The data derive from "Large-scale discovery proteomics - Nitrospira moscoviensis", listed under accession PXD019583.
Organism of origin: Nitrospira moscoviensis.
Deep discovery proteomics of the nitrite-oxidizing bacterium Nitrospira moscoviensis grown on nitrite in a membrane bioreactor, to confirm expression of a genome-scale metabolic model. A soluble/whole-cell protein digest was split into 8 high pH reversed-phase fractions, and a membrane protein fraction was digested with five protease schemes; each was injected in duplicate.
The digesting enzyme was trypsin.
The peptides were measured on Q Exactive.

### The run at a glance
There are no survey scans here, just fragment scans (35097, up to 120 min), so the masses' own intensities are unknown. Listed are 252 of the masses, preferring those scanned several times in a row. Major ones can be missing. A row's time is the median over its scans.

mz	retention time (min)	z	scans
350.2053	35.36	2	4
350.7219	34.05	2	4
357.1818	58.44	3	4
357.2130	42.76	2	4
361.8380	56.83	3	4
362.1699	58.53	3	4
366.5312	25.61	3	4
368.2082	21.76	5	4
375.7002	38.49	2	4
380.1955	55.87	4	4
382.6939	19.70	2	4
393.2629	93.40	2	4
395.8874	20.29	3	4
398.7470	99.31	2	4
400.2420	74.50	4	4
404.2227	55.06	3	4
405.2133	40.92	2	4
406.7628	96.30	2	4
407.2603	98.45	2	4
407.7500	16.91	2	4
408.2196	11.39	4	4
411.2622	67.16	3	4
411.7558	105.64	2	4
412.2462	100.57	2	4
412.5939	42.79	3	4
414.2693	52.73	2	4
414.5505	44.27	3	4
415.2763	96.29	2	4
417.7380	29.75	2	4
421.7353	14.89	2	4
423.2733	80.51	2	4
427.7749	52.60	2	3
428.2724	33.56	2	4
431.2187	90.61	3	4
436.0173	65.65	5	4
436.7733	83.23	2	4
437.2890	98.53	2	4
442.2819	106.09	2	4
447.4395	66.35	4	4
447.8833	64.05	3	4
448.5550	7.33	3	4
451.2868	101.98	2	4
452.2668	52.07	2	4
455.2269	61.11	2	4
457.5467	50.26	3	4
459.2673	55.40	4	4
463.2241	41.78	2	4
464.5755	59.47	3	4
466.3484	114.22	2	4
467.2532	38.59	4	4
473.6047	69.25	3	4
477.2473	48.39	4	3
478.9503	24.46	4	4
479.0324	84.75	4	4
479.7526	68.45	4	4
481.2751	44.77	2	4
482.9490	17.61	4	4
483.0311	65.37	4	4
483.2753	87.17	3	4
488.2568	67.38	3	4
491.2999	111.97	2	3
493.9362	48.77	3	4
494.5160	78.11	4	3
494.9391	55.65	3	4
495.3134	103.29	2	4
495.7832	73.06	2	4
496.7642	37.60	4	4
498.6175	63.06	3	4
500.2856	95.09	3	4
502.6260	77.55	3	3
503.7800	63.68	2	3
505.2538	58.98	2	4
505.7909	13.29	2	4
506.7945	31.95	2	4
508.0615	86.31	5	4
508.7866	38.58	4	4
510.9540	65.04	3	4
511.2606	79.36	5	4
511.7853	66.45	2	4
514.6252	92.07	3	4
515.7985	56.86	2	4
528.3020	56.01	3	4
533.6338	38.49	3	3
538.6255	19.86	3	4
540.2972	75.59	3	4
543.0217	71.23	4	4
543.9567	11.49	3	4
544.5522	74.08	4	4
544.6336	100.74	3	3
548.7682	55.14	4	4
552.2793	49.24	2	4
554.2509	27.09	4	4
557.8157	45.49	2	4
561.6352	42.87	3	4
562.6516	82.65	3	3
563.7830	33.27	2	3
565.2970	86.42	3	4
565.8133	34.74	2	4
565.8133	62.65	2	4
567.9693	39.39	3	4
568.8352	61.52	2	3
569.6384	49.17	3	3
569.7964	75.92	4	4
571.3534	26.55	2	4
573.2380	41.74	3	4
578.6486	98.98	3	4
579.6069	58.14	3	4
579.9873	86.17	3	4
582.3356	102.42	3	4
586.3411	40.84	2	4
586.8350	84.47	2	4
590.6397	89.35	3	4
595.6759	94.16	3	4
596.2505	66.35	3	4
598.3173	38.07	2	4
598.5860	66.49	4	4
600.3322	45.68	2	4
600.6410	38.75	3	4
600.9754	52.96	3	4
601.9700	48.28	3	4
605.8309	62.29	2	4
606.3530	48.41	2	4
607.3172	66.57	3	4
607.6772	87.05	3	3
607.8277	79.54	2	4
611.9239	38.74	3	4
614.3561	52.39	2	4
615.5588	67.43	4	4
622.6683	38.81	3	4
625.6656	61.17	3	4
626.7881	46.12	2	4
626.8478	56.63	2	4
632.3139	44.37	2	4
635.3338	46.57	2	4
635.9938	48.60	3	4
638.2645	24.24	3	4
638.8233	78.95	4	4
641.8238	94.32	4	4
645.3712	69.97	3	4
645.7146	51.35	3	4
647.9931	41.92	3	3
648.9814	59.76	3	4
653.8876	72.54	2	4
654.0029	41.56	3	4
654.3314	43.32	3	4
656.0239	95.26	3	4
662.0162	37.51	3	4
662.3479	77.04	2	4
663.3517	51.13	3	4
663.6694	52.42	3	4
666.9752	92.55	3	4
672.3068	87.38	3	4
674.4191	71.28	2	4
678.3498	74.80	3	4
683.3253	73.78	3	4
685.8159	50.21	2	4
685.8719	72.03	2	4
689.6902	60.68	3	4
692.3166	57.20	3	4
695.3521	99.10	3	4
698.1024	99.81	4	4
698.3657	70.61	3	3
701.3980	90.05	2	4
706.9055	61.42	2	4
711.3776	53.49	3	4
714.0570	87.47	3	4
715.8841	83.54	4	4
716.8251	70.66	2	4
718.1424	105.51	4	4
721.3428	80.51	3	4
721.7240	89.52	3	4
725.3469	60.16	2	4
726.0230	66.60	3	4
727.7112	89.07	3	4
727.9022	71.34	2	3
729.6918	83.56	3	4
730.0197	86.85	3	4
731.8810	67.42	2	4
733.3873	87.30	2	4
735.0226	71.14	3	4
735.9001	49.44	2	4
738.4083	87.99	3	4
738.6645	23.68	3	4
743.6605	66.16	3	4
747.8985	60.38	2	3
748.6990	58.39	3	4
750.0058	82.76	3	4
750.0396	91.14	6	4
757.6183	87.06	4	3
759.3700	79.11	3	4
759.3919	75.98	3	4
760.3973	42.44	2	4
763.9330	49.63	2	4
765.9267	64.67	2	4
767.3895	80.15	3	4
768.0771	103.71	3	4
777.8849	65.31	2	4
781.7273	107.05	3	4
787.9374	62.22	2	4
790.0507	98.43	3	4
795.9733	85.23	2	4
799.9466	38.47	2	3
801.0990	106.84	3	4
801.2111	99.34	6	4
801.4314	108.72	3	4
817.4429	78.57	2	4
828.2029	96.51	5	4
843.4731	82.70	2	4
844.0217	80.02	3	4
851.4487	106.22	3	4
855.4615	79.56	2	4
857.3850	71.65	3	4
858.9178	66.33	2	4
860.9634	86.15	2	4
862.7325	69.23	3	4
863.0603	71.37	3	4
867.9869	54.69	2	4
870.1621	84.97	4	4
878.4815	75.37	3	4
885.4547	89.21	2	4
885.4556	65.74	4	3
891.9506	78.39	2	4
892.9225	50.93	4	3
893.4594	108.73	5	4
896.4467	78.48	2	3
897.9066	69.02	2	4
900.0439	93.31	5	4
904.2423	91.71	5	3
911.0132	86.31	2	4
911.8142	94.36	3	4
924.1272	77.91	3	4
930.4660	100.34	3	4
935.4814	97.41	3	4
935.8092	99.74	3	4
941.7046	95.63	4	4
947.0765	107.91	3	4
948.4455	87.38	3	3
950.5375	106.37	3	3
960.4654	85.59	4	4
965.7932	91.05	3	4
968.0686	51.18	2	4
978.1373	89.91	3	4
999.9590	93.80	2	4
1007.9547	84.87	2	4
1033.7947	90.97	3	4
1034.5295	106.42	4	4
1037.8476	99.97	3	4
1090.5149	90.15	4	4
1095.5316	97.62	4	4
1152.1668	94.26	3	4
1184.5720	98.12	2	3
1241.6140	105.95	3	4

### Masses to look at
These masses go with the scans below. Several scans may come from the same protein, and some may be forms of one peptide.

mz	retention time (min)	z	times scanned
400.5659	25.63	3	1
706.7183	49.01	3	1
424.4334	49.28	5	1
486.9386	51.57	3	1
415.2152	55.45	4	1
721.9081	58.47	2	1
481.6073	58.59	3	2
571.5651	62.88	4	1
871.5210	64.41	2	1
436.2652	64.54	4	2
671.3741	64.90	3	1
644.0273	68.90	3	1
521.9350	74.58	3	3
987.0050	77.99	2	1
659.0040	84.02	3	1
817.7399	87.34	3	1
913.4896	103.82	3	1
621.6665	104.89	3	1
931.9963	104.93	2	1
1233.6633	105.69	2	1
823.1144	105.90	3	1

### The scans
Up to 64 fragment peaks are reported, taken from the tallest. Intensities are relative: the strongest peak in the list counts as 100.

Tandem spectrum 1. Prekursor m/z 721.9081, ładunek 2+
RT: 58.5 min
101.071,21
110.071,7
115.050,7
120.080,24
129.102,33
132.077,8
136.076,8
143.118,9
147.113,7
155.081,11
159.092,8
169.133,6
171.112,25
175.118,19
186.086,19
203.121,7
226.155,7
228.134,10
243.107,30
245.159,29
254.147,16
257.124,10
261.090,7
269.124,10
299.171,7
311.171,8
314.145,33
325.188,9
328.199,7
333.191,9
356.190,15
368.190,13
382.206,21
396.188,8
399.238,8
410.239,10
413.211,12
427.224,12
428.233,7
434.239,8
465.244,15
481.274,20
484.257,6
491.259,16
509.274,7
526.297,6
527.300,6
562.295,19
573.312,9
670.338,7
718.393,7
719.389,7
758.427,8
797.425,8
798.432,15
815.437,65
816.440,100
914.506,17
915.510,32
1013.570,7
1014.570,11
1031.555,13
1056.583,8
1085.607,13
Assignment: VMRDEVLLQLAR
Match probability: 0.60
Could also be: anything else, probability 0.40
From: Ribonuclease D (rnd, A0A0K2GC38), if the peptide is right
Ions assigned: y(1) at 175.118, b(7)-H2O++ at 413.211, a(2) at 203.121, immonium Q at 101.071
Apparently also in the isolation window: LGGQAVVPGVAGTWK (2+), giving y(1) at 147.113, b(2) at 171.112, b(3) at 228.134, y(2) at 333.191, b(4) at 356.190, y(3) at 434.239, y(4) at 491.259, b(6) at 526.297, y(5) at 562.295, y(7) at 718.393, y(8) at 815.437, y(9) at 914.506

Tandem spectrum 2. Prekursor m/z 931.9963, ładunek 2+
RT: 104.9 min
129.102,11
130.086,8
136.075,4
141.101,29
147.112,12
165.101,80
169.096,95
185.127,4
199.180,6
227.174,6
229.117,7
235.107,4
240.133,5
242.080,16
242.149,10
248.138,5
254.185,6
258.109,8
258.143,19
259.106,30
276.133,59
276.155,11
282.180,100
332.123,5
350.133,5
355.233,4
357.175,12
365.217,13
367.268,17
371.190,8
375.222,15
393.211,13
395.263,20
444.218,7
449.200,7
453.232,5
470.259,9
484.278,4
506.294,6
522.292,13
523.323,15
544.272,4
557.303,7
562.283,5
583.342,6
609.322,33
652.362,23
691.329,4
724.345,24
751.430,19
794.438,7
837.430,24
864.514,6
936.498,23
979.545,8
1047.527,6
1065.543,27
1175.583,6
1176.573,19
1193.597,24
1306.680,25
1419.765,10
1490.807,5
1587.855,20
Assignment: FQPALLQEVIDSFVEK
Match probability: 0.99
From: Uncharacterized protein (NITMOv2_3627, A0A0K2GGQ6)
Ions assigned: y(1) at 147.112, y(2) at 276.155, y(3) at 375.222, y(4) at 522.292, y(5) at 609.322, y(6) at 724.345, y(7) at 837.430, y(8) at 936.498, y(9) at 1065.543, y(10) at 1193.597, y(11) at 1306.680, y(12) at 1419.765, y(13) at 1490.807, y(14)++ at 794.438, b(2) at 276.133, b(4) at 444.218, b(5) at 557.303, y(1)-H2O at 129.102, y(1)-NH3 at 130.086, y(2)-H2O at 258.143, y(9)-H2O at 1047.527, y(10)-H2O at 1175.583, y(10)-NH3 at 1176.573, b(2)-NH3 at 259.106, a(2) at 248.138, int PA-CO at 141.101, int PA at 169.096, int AL at 185.127, int LL-CO at 199.180, int LL at 227.174, int EV at 229.117, int SF at 235.107, int LQ at 242.149, int QE at 258.109, int PAL at 282.180, int DSF-H2O at 332.123, int DSF at 350.133, int LLQ at 355.233, int QEV at 357.175, int LQE at 371.190, int PALL at 395.263, int DSFV at 449.200, int LQEV at 470.259, int PALLQ at 523.323, int PALLQE at 652.362

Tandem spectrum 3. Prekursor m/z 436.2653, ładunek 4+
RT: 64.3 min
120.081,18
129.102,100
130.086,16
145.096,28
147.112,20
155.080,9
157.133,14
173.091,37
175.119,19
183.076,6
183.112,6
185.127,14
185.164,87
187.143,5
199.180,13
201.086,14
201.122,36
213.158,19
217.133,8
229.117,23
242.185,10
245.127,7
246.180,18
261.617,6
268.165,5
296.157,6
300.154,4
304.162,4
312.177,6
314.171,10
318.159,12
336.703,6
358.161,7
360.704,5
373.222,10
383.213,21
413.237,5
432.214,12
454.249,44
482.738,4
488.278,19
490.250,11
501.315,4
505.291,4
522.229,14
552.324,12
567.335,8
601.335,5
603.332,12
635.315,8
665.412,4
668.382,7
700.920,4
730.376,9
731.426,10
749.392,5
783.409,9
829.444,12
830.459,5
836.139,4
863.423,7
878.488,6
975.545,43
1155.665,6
Assignment: LVEAIIKPFKLDEVK
Match probability: 0.99
From: Nitrogen regulatory protein PII (glnB, A0A0K2G9Q0)
Ions assigned: y(1) at 147.112, y(2) at 246.180, y(4) at 490.250, y(5) at 603.332, y(6) at 731.426, y(7) at 878.488, y(8) at 975.545, y(8)++ at 488.278, y(9)++ at 552.324, y(11)++ at 665.412, y(12)++ at 700.920, b(2) at 213.158, b(4) at 413.237, y(1)-H2O at 129.102, y(1)-NH3 at 130.086, a(2) at 185.164, int EAI-H2O at 296.157, int VEA at 300.154, int EAI at 314.171, int LDE at 358.161, int KPF at 373.222, int KPFK at 501.315, int PFKLD at 601.335, int PFKLDE at 730.376, immonium F at 120.081
Apparently also in the isolation window: VLPGTHELLDTLAAHR (4+), giving y(1) at 175.119, y(2) at 312.177, y(3) at 383.213, y(4) at 454.249, y(5) at 567.335, y(6) at 668.382, y(7) at 783.409

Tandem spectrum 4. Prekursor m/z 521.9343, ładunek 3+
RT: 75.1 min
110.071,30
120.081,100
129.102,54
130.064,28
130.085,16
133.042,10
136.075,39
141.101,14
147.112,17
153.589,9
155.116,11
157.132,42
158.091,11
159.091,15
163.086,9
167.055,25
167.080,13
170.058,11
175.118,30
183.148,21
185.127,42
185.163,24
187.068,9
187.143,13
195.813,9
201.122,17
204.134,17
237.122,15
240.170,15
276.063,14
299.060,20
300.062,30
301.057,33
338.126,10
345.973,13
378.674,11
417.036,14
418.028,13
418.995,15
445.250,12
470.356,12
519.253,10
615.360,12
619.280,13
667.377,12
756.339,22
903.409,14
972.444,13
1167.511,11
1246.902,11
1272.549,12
Assignment: IALVTYFHEEWR
Match probability: 0.99
From: Fe2OG dioxygenase domain-containing protein (NITMOv2_3669, A0A0K2GGJ4)
Ions assigned: y(1) at 175.118, y(4) at 619.280, y(5) at 756.339, y(5)++ at 378.674, y(6) at 903.409, y(8) at 1167.511, b(2) at 185.127, y(1)-NH3 at 158.091, a(2) at 157.132, immonium H at 110.071, immonium F at 120.081, immonium Y at 136.075, immonium W at 159.091

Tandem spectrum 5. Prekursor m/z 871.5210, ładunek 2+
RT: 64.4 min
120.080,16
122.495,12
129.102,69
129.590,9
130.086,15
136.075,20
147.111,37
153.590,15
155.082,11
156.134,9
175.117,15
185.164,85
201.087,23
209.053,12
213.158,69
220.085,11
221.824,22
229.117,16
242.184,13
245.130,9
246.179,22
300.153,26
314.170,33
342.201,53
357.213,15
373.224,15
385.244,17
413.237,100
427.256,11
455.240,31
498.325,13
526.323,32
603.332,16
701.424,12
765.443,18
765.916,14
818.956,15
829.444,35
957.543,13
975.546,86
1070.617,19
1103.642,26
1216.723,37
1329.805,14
The same neutral mass as scan 3, at another charge and at about the same time. The peaks in common include scan 3's b(2), b(4), y(1), y(2), y(5) and y(8).
Assignment: LVEAIIKPFKLDEVK
Match probability: 0.99
From: Nitrogen regulatory protein PII (glnB, A0A0K2G9Q0)
Ions assigned: y(1) at 147.111, y(2) at 246.179, y(5) at 603.332, y(8) at 975.546, y(9) at 1103.642, y(10) at 1216.723, y(11) at 1329.805, y(13)++ at 765.443, b(2) at 213.158, b(3) at 342.201, b(4) at 413.237, b(5) at 526.323, y(1)-H2O at 129.102, y(1)-NH3 at 130.086, y(3)-H2O at 357.213, y(8)-H2O at 957.543, a(2) at 185.164, a(4) at 385.244, a(5) at 498.325, int EA at 201.087, int VE at 229.117, int IK at 242.184, int VEA at 300.153, int EAI at 314.170, int KPF at 373.224, int EAII at 427.256, immonium F at 120.080

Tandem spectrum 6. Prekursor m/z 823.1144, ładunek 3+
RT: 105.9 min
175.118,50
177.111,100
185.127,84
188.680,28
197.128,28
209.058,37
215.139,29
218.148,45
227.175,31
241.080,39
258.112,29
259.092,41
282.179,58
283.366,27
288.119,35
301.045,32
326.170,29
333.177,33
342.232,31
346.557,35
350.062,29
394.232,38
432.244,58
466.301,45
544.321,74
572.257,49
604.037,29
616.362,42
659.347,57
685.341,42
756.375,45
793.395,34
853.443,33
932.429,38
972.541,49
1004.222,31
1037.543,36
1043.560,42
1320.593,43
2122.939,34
Assignment: ALEEEIAPALLATTADLQALVDAK with an M+1 precursor
Match probability: 0.99
From: Ribonuclease D (rnd, A0A0K2GC38)
Ions assigned: y(2) at 218.148, y(3) at 333.177, y(4) at 432.244, y(6) at 616.362, y(9) at 972.541, y(10) at 1043.560, b(2) at 185.127, b(5) at 572.257, b(6) at 685.341, b(7) at 756.375, b(8) at 853.443, b(10) at 1037.543, int IAP at 282.179, int TAD at 288.119, int PALLA at 466.301

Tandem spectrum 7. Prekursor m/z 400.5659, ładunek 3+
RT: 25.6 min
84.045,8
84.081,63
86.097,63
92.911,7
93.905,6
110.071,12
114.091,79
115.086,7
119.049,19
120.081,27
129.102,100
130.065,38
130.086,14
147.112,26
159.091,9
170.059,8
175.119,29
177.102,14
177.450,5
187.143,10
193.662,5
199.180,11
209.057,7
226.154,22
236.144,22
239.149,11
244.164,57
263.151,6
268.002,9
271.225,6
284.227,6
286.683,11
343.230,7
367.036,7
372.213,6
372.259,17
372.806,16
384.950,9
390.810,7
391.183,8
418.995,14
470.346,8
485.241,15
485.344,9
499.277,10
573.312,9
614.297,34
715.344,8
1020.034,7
Assignment: VRGWDTLKPK
Match probability: 0.99
From: Ribonuclease D (rnd, A0A0K2GC38)
Ions assigned: y(1) at 147.112, y(2) at 244.164, y(3) at 372.259, y(4) at 485.344, b(4) at 499.277, b(5) at 614.297, b(6) at 715.344, y(1)-H2O at 129.102, y(1)-NH3 at 130.086, y(2)-H2O at 226.154, b(2)-NH3 at 239.149, b(2)-NH3++ at 120.081, int TLK at 343.230, immonium K-NH3 at 84.081, immonium L/I at 86.097, immonium W at 159.091

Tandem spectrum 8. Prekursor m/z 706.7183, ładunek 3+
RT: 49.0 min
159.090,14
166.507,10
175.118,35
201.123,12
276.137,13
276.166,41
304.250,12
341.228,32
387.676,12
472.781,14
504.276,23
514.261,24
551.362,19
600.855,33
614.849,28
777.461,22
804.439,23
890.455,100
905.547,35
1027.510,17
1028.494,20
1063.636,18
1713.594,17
Assignment: ALRPLPEKWHGLTDVETR
Match probability: 0.99
From: Lysine--tRNA ligase (lysU, A0A0K2GCL3)
Ions assigned: y(1) at 175.118, y(2) at 276.166, y(4) at 504.276, y(8) at 890.455, y(9) at 1027.510, y(9)++ at 514.261, b(3) at 341.228, b(5) at 551.362, b(7) at 777.461, b(8) at 905.547, b(10)++ at 614.849, immonium W at 159.090

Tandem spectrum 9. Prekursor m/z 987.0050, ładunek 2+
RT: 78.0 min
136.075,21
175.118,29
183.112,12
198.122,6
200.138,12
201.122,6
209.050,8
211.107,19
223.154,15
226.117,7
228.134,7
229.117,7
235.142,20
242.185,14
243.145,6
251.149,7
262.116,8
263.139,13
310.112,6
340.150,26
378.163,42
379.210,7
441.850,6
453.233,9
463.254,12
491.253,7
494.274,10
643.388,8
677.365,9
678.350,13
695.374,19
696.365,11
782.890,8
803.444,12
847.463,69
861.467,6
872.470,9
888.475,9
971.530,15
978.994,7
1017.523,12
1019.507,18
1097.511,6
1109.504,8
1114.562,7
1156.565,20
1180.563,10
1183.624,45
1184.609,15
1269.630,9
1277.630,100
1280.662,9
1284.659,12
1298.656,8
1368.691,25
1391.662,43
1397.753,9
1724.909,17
Assignment: YVDLIAN[+0.9840]PDVHQIFATR
Match probability: 0.75
Could also be: YVDLIANPDVHQIFATR with an M+1 precursor, probability 0.15
Deamidation and a 13C precursor both add about 1 Da.
From: Lysine--tRNA ligase (lysU, A0A0K2GCL3)
Ions assigned (top candidate): y(1) at 175.118, y(4) at 494.274, y(7) at 872.470, y(8) at 971.530, y(10) at 1183.624, y(11) at 1298.656, b(2) at 263.139, b(3) at 378.163, b(4) at 491.253, y(11)-H2O at 1280.662, a(2) at 235.142, a(4) at 463.254, int HQI at 379.210, immonium Y at 136.075

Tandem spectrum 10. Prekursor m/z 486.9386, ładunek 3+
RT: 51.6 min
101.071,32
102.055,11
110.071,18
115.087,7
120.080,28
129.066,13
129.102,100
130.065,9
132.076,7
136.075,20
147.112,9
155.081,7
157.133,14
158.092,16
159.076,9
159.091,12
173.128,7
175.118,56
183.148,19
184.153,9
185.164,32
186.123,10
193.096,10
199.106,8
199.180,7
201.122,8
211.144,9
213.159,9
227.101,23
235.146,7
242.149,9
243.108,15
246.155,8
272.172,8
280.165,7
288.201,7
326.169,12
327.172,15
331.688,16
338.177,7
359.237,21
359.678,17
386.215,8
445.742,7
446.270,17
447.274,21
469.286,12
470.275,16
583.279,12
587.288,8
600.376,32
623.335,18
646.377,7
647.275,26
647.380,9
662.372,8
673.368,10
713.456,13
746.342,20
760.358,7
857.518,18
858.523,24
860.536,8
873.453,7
Assignment: VM[+15.9949]RDEVLLQLAR
Match probability: 0.99
From: Ribonuclease D (rnd, A0A0K2GC38)
Ions assigned: y(1) at 175.118, y(2) at 246.155, y(3) at 359.237, y(5) at 600.376, y(6) at 713.456, b(5) at 647.275, b(6) at 746.342, y(1)-NH3 at 158.092, y(4)-H2O at 469.286, b(5)-CH4SO at 583.279, immonium Q at 101.071, immonium E at 102.055

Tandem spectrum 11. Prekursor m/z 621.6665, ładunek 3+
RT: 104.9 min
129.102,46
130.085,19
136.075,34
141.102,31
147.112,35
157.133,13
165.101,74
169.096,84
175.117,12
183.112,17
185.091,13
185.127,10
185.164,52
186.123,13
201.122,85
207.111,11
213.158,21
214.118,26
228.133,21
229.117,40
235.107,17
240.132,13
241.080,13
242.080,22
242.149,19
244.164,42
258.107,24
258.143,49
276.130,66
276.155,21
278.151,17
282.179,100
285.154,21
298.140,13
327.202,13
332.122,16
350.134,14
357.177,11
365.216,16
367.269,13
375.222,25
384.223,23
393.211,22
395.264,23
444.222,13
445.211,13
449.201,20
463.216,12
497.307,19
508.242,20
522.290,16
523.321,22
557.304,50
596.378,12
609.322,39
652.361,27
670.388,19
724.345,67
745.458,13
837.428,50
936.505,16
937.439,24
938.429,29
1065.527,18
Same neutral mass as scan 2, at another charge and at about the same time. Recurring here: that scan's y(1), y(2), y(3), y(4), y(5), y(6), y(7) and y(8).
Assignment: FQPALLQEVIDSFVEK
Match probability: 0.99
From: Uncharacterized protein (NITMOv2_3627, A0A0K2GGQ6)
Ions assigned: y(1) at 147.112, y(2) at 276.155, y(3) at 375.222, y(4) at 522.290, y(5) at 609.322, y(6) at 724.345, y(7) at 837.428, y(8) at 936.505, b(2) at 276.130, b(4) at 444.222, b(5) at 557.304, b(6) at 670.388, y(1)-H2O at 129.102, y(1)-NH3 at 130.085, y(2)-H2O at 258.143, int PAL at 282.179, int DSF-H2O at 332.122, int DSF at 350.134, int QEV at 357.177, int PALL at 395.264, int DSFV at 449.201, int IDSF at 463.216, int PALLQ at 523.321, int PALLQE at 652.361

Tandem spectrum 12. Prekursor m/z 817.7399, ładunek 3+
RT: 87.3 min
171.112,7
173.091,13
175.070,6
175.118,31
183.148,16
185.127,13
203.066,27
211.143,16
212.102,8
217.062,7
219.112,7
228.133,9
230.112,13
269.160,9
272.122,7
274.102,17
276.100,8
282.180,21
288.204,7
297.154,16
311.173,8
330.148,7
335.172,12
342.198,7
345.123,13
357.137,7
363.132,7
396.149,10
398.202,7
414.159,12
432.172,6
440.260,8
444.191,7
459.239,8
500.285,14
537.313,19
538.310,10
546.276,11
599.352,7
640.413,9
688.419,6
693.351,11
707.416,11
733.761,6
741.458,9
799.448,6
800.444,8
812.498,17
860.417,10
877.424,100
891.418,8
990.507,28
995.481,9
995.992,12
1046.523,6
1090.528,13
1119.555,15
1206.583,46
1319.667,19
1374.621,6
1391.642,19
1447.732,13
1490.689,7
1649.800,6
Assignment: SDATGVALSTTQLSELPSFSFHR
Match probability: 0.99
From: Fe2OG dioxygenase domain-containing protein (NITMOv2_3669, A0A0K2GGJ4)
Ions assigned: y(1) at 175.118, y(3) at 459.239, y(4) at 546.276, y(5) at 693.351, y(7) at 877.424, y(8) at 990.507, y(9) at 1119.555, y(10) at 1206.583, y(11) at 1319.667, y(12) at 1447.732, y(14) at 1649.800, b(2) at 203.066, b(3) at 274.102, b(5) at 432.172, b(4)-H2O at 357.137, b(5)-H2O at 414.159, a(2) at 175.070, int VA at 171.112, int AT at 173.091, int LP-CO at 183.148, int AL at 185.127, int LP at 211.143, int TQ-H2O at 212.102, int GVA at 228.133, int TQ at 230.112

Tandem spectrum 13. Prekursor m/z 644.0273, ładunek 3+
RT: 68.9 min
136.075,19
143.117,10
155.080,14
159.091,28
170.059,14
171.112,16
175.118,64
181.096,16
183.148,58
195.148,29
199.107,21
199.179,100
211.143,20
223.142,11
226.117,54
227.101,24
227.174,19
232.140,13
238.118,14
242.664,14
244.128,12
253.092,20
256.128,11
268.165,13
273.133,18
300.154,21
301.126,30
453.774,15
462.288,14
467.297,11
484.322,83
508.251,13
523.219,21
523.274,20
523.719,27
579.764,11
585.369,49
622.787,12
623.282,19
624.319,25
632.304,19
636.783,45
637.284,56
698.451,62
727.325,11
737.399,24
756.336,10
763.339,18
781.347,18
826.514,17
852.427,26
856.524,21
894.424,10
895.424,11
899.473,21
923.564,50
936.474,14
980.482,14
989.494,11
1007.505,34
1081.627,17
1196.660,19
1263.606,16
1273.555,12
Assignment: LIGELAHDSAPQLTPLVR
Match probability: 0.99
From: Putative Uncharacterized ABC-type transport system, permease component YbbP (NITMOv2_0267, A0A0K2G6V5)
Ions assigned: y(1) at 175.118, y(4) at 484.322, y(4)++ at 242.664, y(5) at 585.369, y(6) at 698.451, y(7) at 826.514, y(8) at 923.564, y(8)++ at 462.288, y(10) at 1081.627, y(11) at 1196.660, b(2) at 227.174, b(9) at 936.474, b(10) at 1007.505, y(4)-NH3 at 467.297, y(8)-NH3++ at 453.774, b(10)-H2O at 989.494, a(2) at 199.179, int SAP-H2O at 238.118, int SAP at 256.128, int IGE at 300.154

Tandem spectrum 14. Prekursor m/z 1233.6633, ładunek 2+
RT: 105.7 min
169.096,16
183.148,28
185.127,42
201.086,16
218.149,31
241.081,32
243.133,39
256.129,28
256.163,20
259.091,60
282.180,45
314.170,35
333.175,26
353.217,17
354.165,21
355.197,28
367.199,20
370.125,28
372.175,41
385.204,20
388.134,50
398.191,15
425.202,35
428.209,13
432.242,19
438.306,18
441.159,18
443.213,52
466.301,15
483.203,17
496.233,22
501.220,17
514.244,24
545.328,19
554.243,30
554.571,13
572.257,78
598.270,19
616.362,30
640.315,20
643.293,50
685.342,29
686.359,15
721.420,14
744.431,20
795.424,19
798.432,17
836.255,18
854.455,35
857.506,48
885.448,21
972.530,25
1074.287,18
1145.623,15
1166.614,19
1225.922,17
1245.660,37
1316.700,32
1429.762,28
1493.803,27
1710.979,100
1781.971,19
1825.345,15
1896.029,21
Assignment: ALEEEIAPALLATTADLQALVDAK
Match probability: 0.99
From: Ribonuclease D (rnd, A0A0K2GC38)
Ions assigned: y(2) at 218.149, y(3) at 333.175, y(4) at 432.242, y(5) at 545.328, y(6) at 616.362, y(7) at 744.431, y(8) at 857.506, y(9) at 972.530, y(12) at 1245.660, y(13) at 1316.700, y(17) at 1710.979, y(18) at 1781.971, b(2) at 185.127, b(3) at 314.170, b(4) at 443.213, b(5) at 572.257, b(6) at 685.342, b(4)-H2O at 425.202, b(5)-H2O at 554.243, int AP at 169.096, int EE-H2O at 241.081, int LE at 243.133, int EE at 259.091, int IAP at 282.180, int IAPA at 353.217, int LEE-H2O at 354.165, int EEE-H2O at 370.125, int LEE at 372.175, int EEE at 388.134, int ADLQ at 428.209, int PALLA at 466.301, int LEEE at 501.220

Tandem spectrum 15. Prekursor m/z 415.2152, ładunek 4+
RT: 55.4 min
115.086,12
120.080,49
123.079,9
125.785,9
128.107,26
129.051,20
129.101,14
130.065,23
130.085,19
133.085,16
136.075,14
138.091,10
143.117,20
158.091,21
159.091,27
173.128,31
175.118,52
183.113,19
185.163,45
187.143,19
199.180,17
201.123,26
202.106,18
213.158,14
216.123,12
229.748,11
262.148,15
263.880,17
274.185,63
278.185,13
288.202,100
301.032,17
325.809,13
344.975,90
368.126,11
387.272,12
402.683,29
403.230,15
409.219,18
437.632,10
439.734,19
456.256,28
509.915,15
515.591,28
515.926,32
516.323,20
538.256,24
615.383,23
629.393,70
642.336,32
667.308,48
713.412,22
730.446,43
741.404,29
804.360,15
Assignment: LGRLEWVHEEFSR
Match probability: 0.99
From: Ribonuclease D (rnd, A0A0K2GC38)
Ions assigned: y(1) at 175.118, y(2) at 262.148, y(3) at 409.219, y(4) at 538.256, y(5) at 667.308, y(6) at 804.360, y(6)++ at 402.683, y(12)+++ at 515.591, y(1)-NH3 at 158.091, a(2) at 143.117, int GRLE at 456.256, immonium F at 120.080, immonium W at 159.091, y(12)+++ M+1 at 515.926

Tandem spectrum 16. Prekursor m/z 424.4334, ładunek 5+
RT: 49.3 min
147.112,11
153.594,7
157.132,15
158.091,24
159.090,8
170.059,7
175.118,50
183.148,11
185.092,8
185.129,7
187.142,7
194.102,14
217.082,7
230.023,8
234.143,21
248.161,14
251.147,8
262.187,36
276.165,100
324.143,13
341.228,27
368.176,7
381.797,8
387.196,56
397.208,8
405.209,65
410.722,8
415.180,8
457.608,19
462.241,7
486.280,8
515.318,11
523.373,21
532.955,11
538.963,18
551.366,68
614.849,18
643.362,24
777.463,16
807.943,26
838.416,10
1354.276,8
The same neutral mass as scan 8, at another charge and at about the same time. The peaks in common include that scan's b(3), b(5), b(7), b(10)++, y(1) and y(2).
Assignment: ALRPLPEKWHGLTDVETR
Match probability: 0.99
From: Lysine--tRNA ligase (lysU, A0A0K2GCL3)
Ions assigned: y(1) at 175.118, y(2) at 276.165, y(3) at 405.209, b(2) at 185.129, b(3) at 341.228, b(5) at 551.366, b(7) at 777.463, b(10)++ at 614.849, b(11)++ at 643.362, b(14)++ at 807.943, b(14)+++ at 538.963, y(1)-NH3 at 158.091, y(3)-H2O at 387.196, y(3)-H2O++ at 194.102, a(2) at 157.132, a(5) at 523.373, int TD at 217.082, int WH at 324.143, immonium W at 159.090

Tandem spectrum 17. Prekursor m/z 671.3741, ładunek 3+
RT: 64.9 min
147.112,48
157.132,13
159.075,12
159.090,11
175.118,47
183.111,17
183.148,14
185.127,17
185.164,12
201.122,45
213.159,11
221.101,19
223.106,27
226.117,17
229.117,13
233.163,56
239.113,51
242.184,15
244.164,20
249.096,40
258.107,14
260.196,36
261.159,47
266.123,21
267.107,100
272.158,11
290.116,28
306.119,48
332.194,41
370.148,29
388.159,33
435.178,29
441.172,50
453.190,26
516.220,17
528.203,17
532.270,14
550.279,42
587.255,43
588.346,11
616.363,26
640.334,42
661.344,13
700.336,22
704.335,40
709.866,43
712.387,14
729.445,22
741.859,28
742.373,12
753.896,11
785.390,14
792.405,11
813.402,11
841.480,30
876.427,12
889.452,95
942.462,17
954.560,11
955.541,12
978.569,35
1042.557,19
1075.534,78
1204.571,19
Assignment: SYHQAILEVNKLDAAVLK
Match probability: 0.99
From: Lysine--tRNA ligase (lysU, A0A0K2GCL3)
Ions assigned: y(1) at 147.112, y(2) at 260.196, y(6) at 616.363, y(7) at 729.445, b(3) at 388.159, b(4) at 516.220, b(5) at 587.255, b(6) at 700.336, b(8) at 942.462, y(2)-H2O at 242.184, y(9)-NH3 at 954.560, b(3)-H2O at 370.148, a(2) at 223.106
Apparently also in the isolation window: HEWPIEPFMR (2+), giving y(1) at 175.118, b(2) at 267.107, y(4) at 550.279, y(6) at 792.405, y(7) at 889.452, y(8) at 1075.534, y(9) at 1204.571

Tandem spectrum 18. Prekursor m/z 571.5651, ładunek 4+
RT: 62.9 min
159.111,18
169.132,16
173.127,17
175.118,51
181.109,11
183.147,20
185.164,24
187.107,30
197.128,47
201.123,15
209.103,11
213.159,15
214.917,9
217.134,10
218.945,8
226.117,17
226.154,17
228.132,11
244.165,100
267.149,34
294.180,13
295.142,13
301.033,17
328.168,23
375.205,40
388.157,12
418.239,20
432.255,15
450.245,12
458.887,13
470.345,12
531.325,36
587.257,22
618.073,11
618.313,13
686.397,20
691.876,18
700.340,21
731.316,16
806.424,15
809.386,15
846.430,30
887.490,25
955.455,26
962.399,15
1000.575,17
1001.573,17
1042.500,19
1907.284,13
Relative to scan 17, this peptide measures about 271.13 Da heavier. Shared peaks include scan 17's b(3), b(5) and b(6). Moved by the same mass: that scan's y(1) to 418.239 (y(3) here), y(2) to 531.325 (y(4) here), y(6) to 887.490 (y(8) here), y(7) to 1000.575 (y(9) here).
Assignment: SYHQAILEVNKLDAAVLKDR
Match probability: 0.90
From: Lysine--tRNA ligase (lysU, A0A0K2GCL3)
Ions assigned: y(1) at 175.118, y(3) at 418.239, y(4) at 531.325, y(8) at 887.490, y(9) at 1000.575, b(3) at 388.157, b(5) at 587.257, b(6) at 700.340, int HQAI at 450.245, y(9) M+1 at 1001.573

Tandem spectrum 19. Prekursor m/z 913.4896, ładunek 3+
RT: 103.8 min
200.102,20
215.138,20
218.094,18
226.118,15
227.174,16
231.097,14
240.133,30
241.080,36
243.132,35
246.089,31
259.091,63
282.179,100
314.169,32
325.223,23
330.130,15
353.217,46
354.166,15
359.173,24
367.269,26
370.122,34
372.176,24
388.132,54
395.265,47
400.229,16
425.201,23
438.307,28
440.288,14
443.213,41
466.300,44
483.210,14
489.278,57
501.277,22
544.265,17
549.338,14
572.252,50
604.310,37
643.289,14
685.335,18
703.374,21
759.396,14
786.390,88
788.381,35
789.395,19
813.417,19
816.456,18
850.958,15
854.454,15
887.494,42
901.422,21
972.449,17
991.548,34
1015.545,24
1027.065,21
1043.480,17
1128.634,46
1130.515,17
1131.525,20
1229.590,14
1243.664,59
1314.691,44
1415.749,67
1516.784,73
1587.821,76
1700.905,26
Assignment: ALEEEIAPALLATTADLQALVDAKDR with an M+1 precursor
Match probability: 0.99
From: Ribonuclease D (rnd, A0A0K2GC38)
Ions assigned: y(4) at 489.278, y(5) at 604.310, y(6) at 703.374, y(7) at 816.456, y(8) at 887.494, y(9) at 1015.545, y(10) at 1128.634, y(11) at 1243.664, y(12) at 1314.691, y(13) at 1415.749, y(14) at 1516.784, y(15) at 1587.821, y(16) at 1700.905, y(16)++ at 850.958, y(19)++ at 991.548, y(20)++ at 1027.065, b(3) at 314.169, b(4) at 443.213, b(5) at 572.252, b(6) at 685.335, y(3)-H2O at 400.229, b(4)-H2O at 425.201, int QA at 200.102, int LE-CO at 215.138, int LL at 227.174, int EE-CO at 231.097, int APA at 240.133, int EE-H2O at 241.080, int LE at 243.132, int EE at 259.091, int IAP at 282.179, int IAPA at 353.217, int LEE-H2O at 354.166, int EEE-H2O at 370.122, int LEE at 372.176, int EEE at 388.132, int PALL at 395.265, int PALLA at 466.300

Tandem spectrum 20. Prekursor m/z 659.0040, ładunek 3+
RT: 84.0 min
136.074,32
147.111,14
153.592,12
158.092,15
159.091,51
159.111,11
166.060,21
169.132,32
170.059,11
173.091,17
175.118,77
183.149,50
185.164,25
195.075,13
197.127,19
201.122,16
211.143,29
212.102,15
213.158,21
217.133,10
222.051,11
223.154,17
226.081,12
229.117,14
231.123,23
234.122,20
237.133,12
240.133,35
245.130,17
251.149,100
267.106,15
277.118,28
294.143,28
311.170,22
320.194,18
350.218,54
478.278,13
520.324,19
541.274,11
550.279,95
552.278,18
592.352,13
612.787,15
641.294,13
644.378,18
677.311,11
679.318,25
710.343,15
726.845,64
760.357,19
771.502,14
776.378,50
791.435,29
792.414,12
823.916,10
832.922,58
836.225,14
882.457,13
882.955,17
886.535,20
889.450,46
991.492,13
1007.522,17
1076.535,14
Assignment: NPVLVVENFWSTEERR
Match probability: 0.90
From: Fe2OG dioxygenase domain-containing protein (NITMOv2_3669, A0A0K2GGJ4)
Ions assigned: y(1) at 175.118, y(9)++ at 612.787, y(10)++ at 677.311, y(11)++ at 726.845, y(12)++ at 776.378, y(13)++ at 832.922, y(14)++ at 882.457, b(2) at 212.102, b(3) at 311.170, y(1)-NH3 at 158.092, y(6)-NH3 at 760.357, y(13)-H2O++ at 823.916, b(2)-NH3 at 195.075, b(3)-NH3 at 294.143, immonium W at 159.091, y(14)++ M+1 at 882.955

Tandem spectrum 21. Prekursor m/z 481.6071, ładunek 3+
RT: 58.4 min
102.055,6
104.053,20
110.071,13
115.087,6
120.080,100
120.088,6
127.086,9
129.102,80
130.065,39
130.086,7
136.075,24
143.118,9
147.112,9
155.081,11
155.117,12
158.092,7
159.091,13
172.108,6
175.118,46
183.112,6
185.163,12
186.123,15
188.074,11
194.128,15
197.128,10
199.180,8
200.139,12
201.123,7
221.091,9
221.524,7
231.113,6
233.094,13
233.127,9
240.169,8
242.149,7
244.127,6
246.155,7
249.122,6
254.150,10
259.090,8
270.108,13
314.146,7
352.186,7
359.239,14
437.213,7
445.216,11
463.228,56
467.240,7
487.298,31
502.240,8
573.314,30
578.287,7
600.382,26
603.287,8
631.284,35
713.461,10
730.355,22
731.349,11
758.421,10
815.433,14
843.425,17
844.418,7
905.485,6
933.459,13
Against scan 10, the neutral mass is about 15.99 Da lighter. The peaks in common include scan 10's y(1), y(2), y(3), y(5) and y(6). Shifted by that mass: scan 10's b(5) to 631.284, b(6) to 730.355.
Assignment: VMRDEVLLQLAR
Match probability: 0.99
From: Ribonuclease D (rnd, A0A0K2GC38)
Ions assigned: y(1) at 175.118, y(2) at 246.155, y(3) at 359.239, y(4) at 487.298, y(5) at 600.382, y(6) at 713.461, b(2) at 231.113, b(4) at 502.240, b(5) at 631.284, b(6) at 730.355, b(7) at 843.425, y(1)-NH3 at 158.092, a(5) at 603.287, immonium E at 102.055, immonium M at 104.053

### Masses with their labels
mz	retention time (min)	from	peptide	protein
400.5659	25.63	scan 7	VRGWDTLKPK	rnd
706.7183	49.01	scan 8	ALRPLPEKWHGLTDVETR	lysU
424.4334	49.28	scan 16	ALRPLPEKWHGLTDVETR	lysU
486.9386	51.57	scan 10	VM[+15.9949]RDEVLLQLAR	rnd
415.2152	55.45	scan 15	LGRLEWVHEEFSR	rnd
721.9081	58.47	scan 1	VMRDEVLLQLAR (uncertain)	rnd, if the peptide is right
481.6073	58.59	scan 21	VMRDEVLLQLAR	rnd
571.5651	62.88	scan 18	SYHQAILEVNKLDAAVLKDR	lysU
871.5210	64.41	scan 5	LVEAIIKPFKLDEVK	glnB
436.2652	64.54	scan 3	LVEAIIKPFKLDEVK	glnB
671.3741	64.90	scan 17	SYHQAILEVNKLDAAVLK	lysU
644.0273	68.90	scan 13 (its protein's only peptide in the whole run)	LIGELAHDSAPQLTPLVR	Putative Uncharacterized ABC-type transport system, permease component YbbP (A0A0K2G6V5) (rests on one peptide)
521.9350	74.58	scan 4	IALVTYFHEEWR	Fe2OG dioxygenase domain-containing protein (A0A0K2GGJ4)
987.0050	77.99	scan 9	YVDLIAN[+0.9840]PDVHQIFATR (uncertain)	lysU
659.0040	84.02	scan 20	NPVLVVENFWSTEERR	Fe2OG dioxygenase domain-containing protein (A0A0K2GGJ4)
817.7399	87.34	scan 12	SDATGVALSTTQLSELPSFSFHR	Fe2OG dioxygenase domain-containing protein (A0A0K2GGJ4)
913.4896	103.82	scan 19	ALEEEIAPALLATTADLQALVDAKDR with an M+1 precursor	rnd
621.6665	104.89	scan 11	FQPALLQEVIDSFVEK	Uncharacterized protein (A0A0K2GGQ6)
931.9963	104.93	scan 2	FQPALLQEVIDSFVEK	Uncharacterized protein (A0A0K2GGQ6)
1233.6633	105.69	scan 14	ALEEEIAPALLATTADLQALVDAK	rnd
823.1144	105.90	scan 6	ALEEEIAPALLATTADLQALVDAK with an M+1 precursor	rnd

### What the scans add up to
- Scans 4, 12 and 20: 3 peptides of Fe2OG dioxygenase domain-containing protein (NITMOv2_3669, A0A0K2GGJ4). These scans cover residues 2-40 and 142-153 of its 227 residues.
- Scans 6, 7, 10, 14, 15, 19 and 21: 5 peptides of Ribonuclease D (rnd, A0A0K2GC38). These scans cover residues 178-190, 209-218, 244-255 and 325-350 of its 396 residues. Scan 1 may belong here too.
- Scans 8, 9, 16, 17 and 18: 4 peptides of Lysine--tRNA ligase (lysU, A0A0K2GCL3). These scans cover residues 138-155, 160-176 and 317-336 of its 494 residues.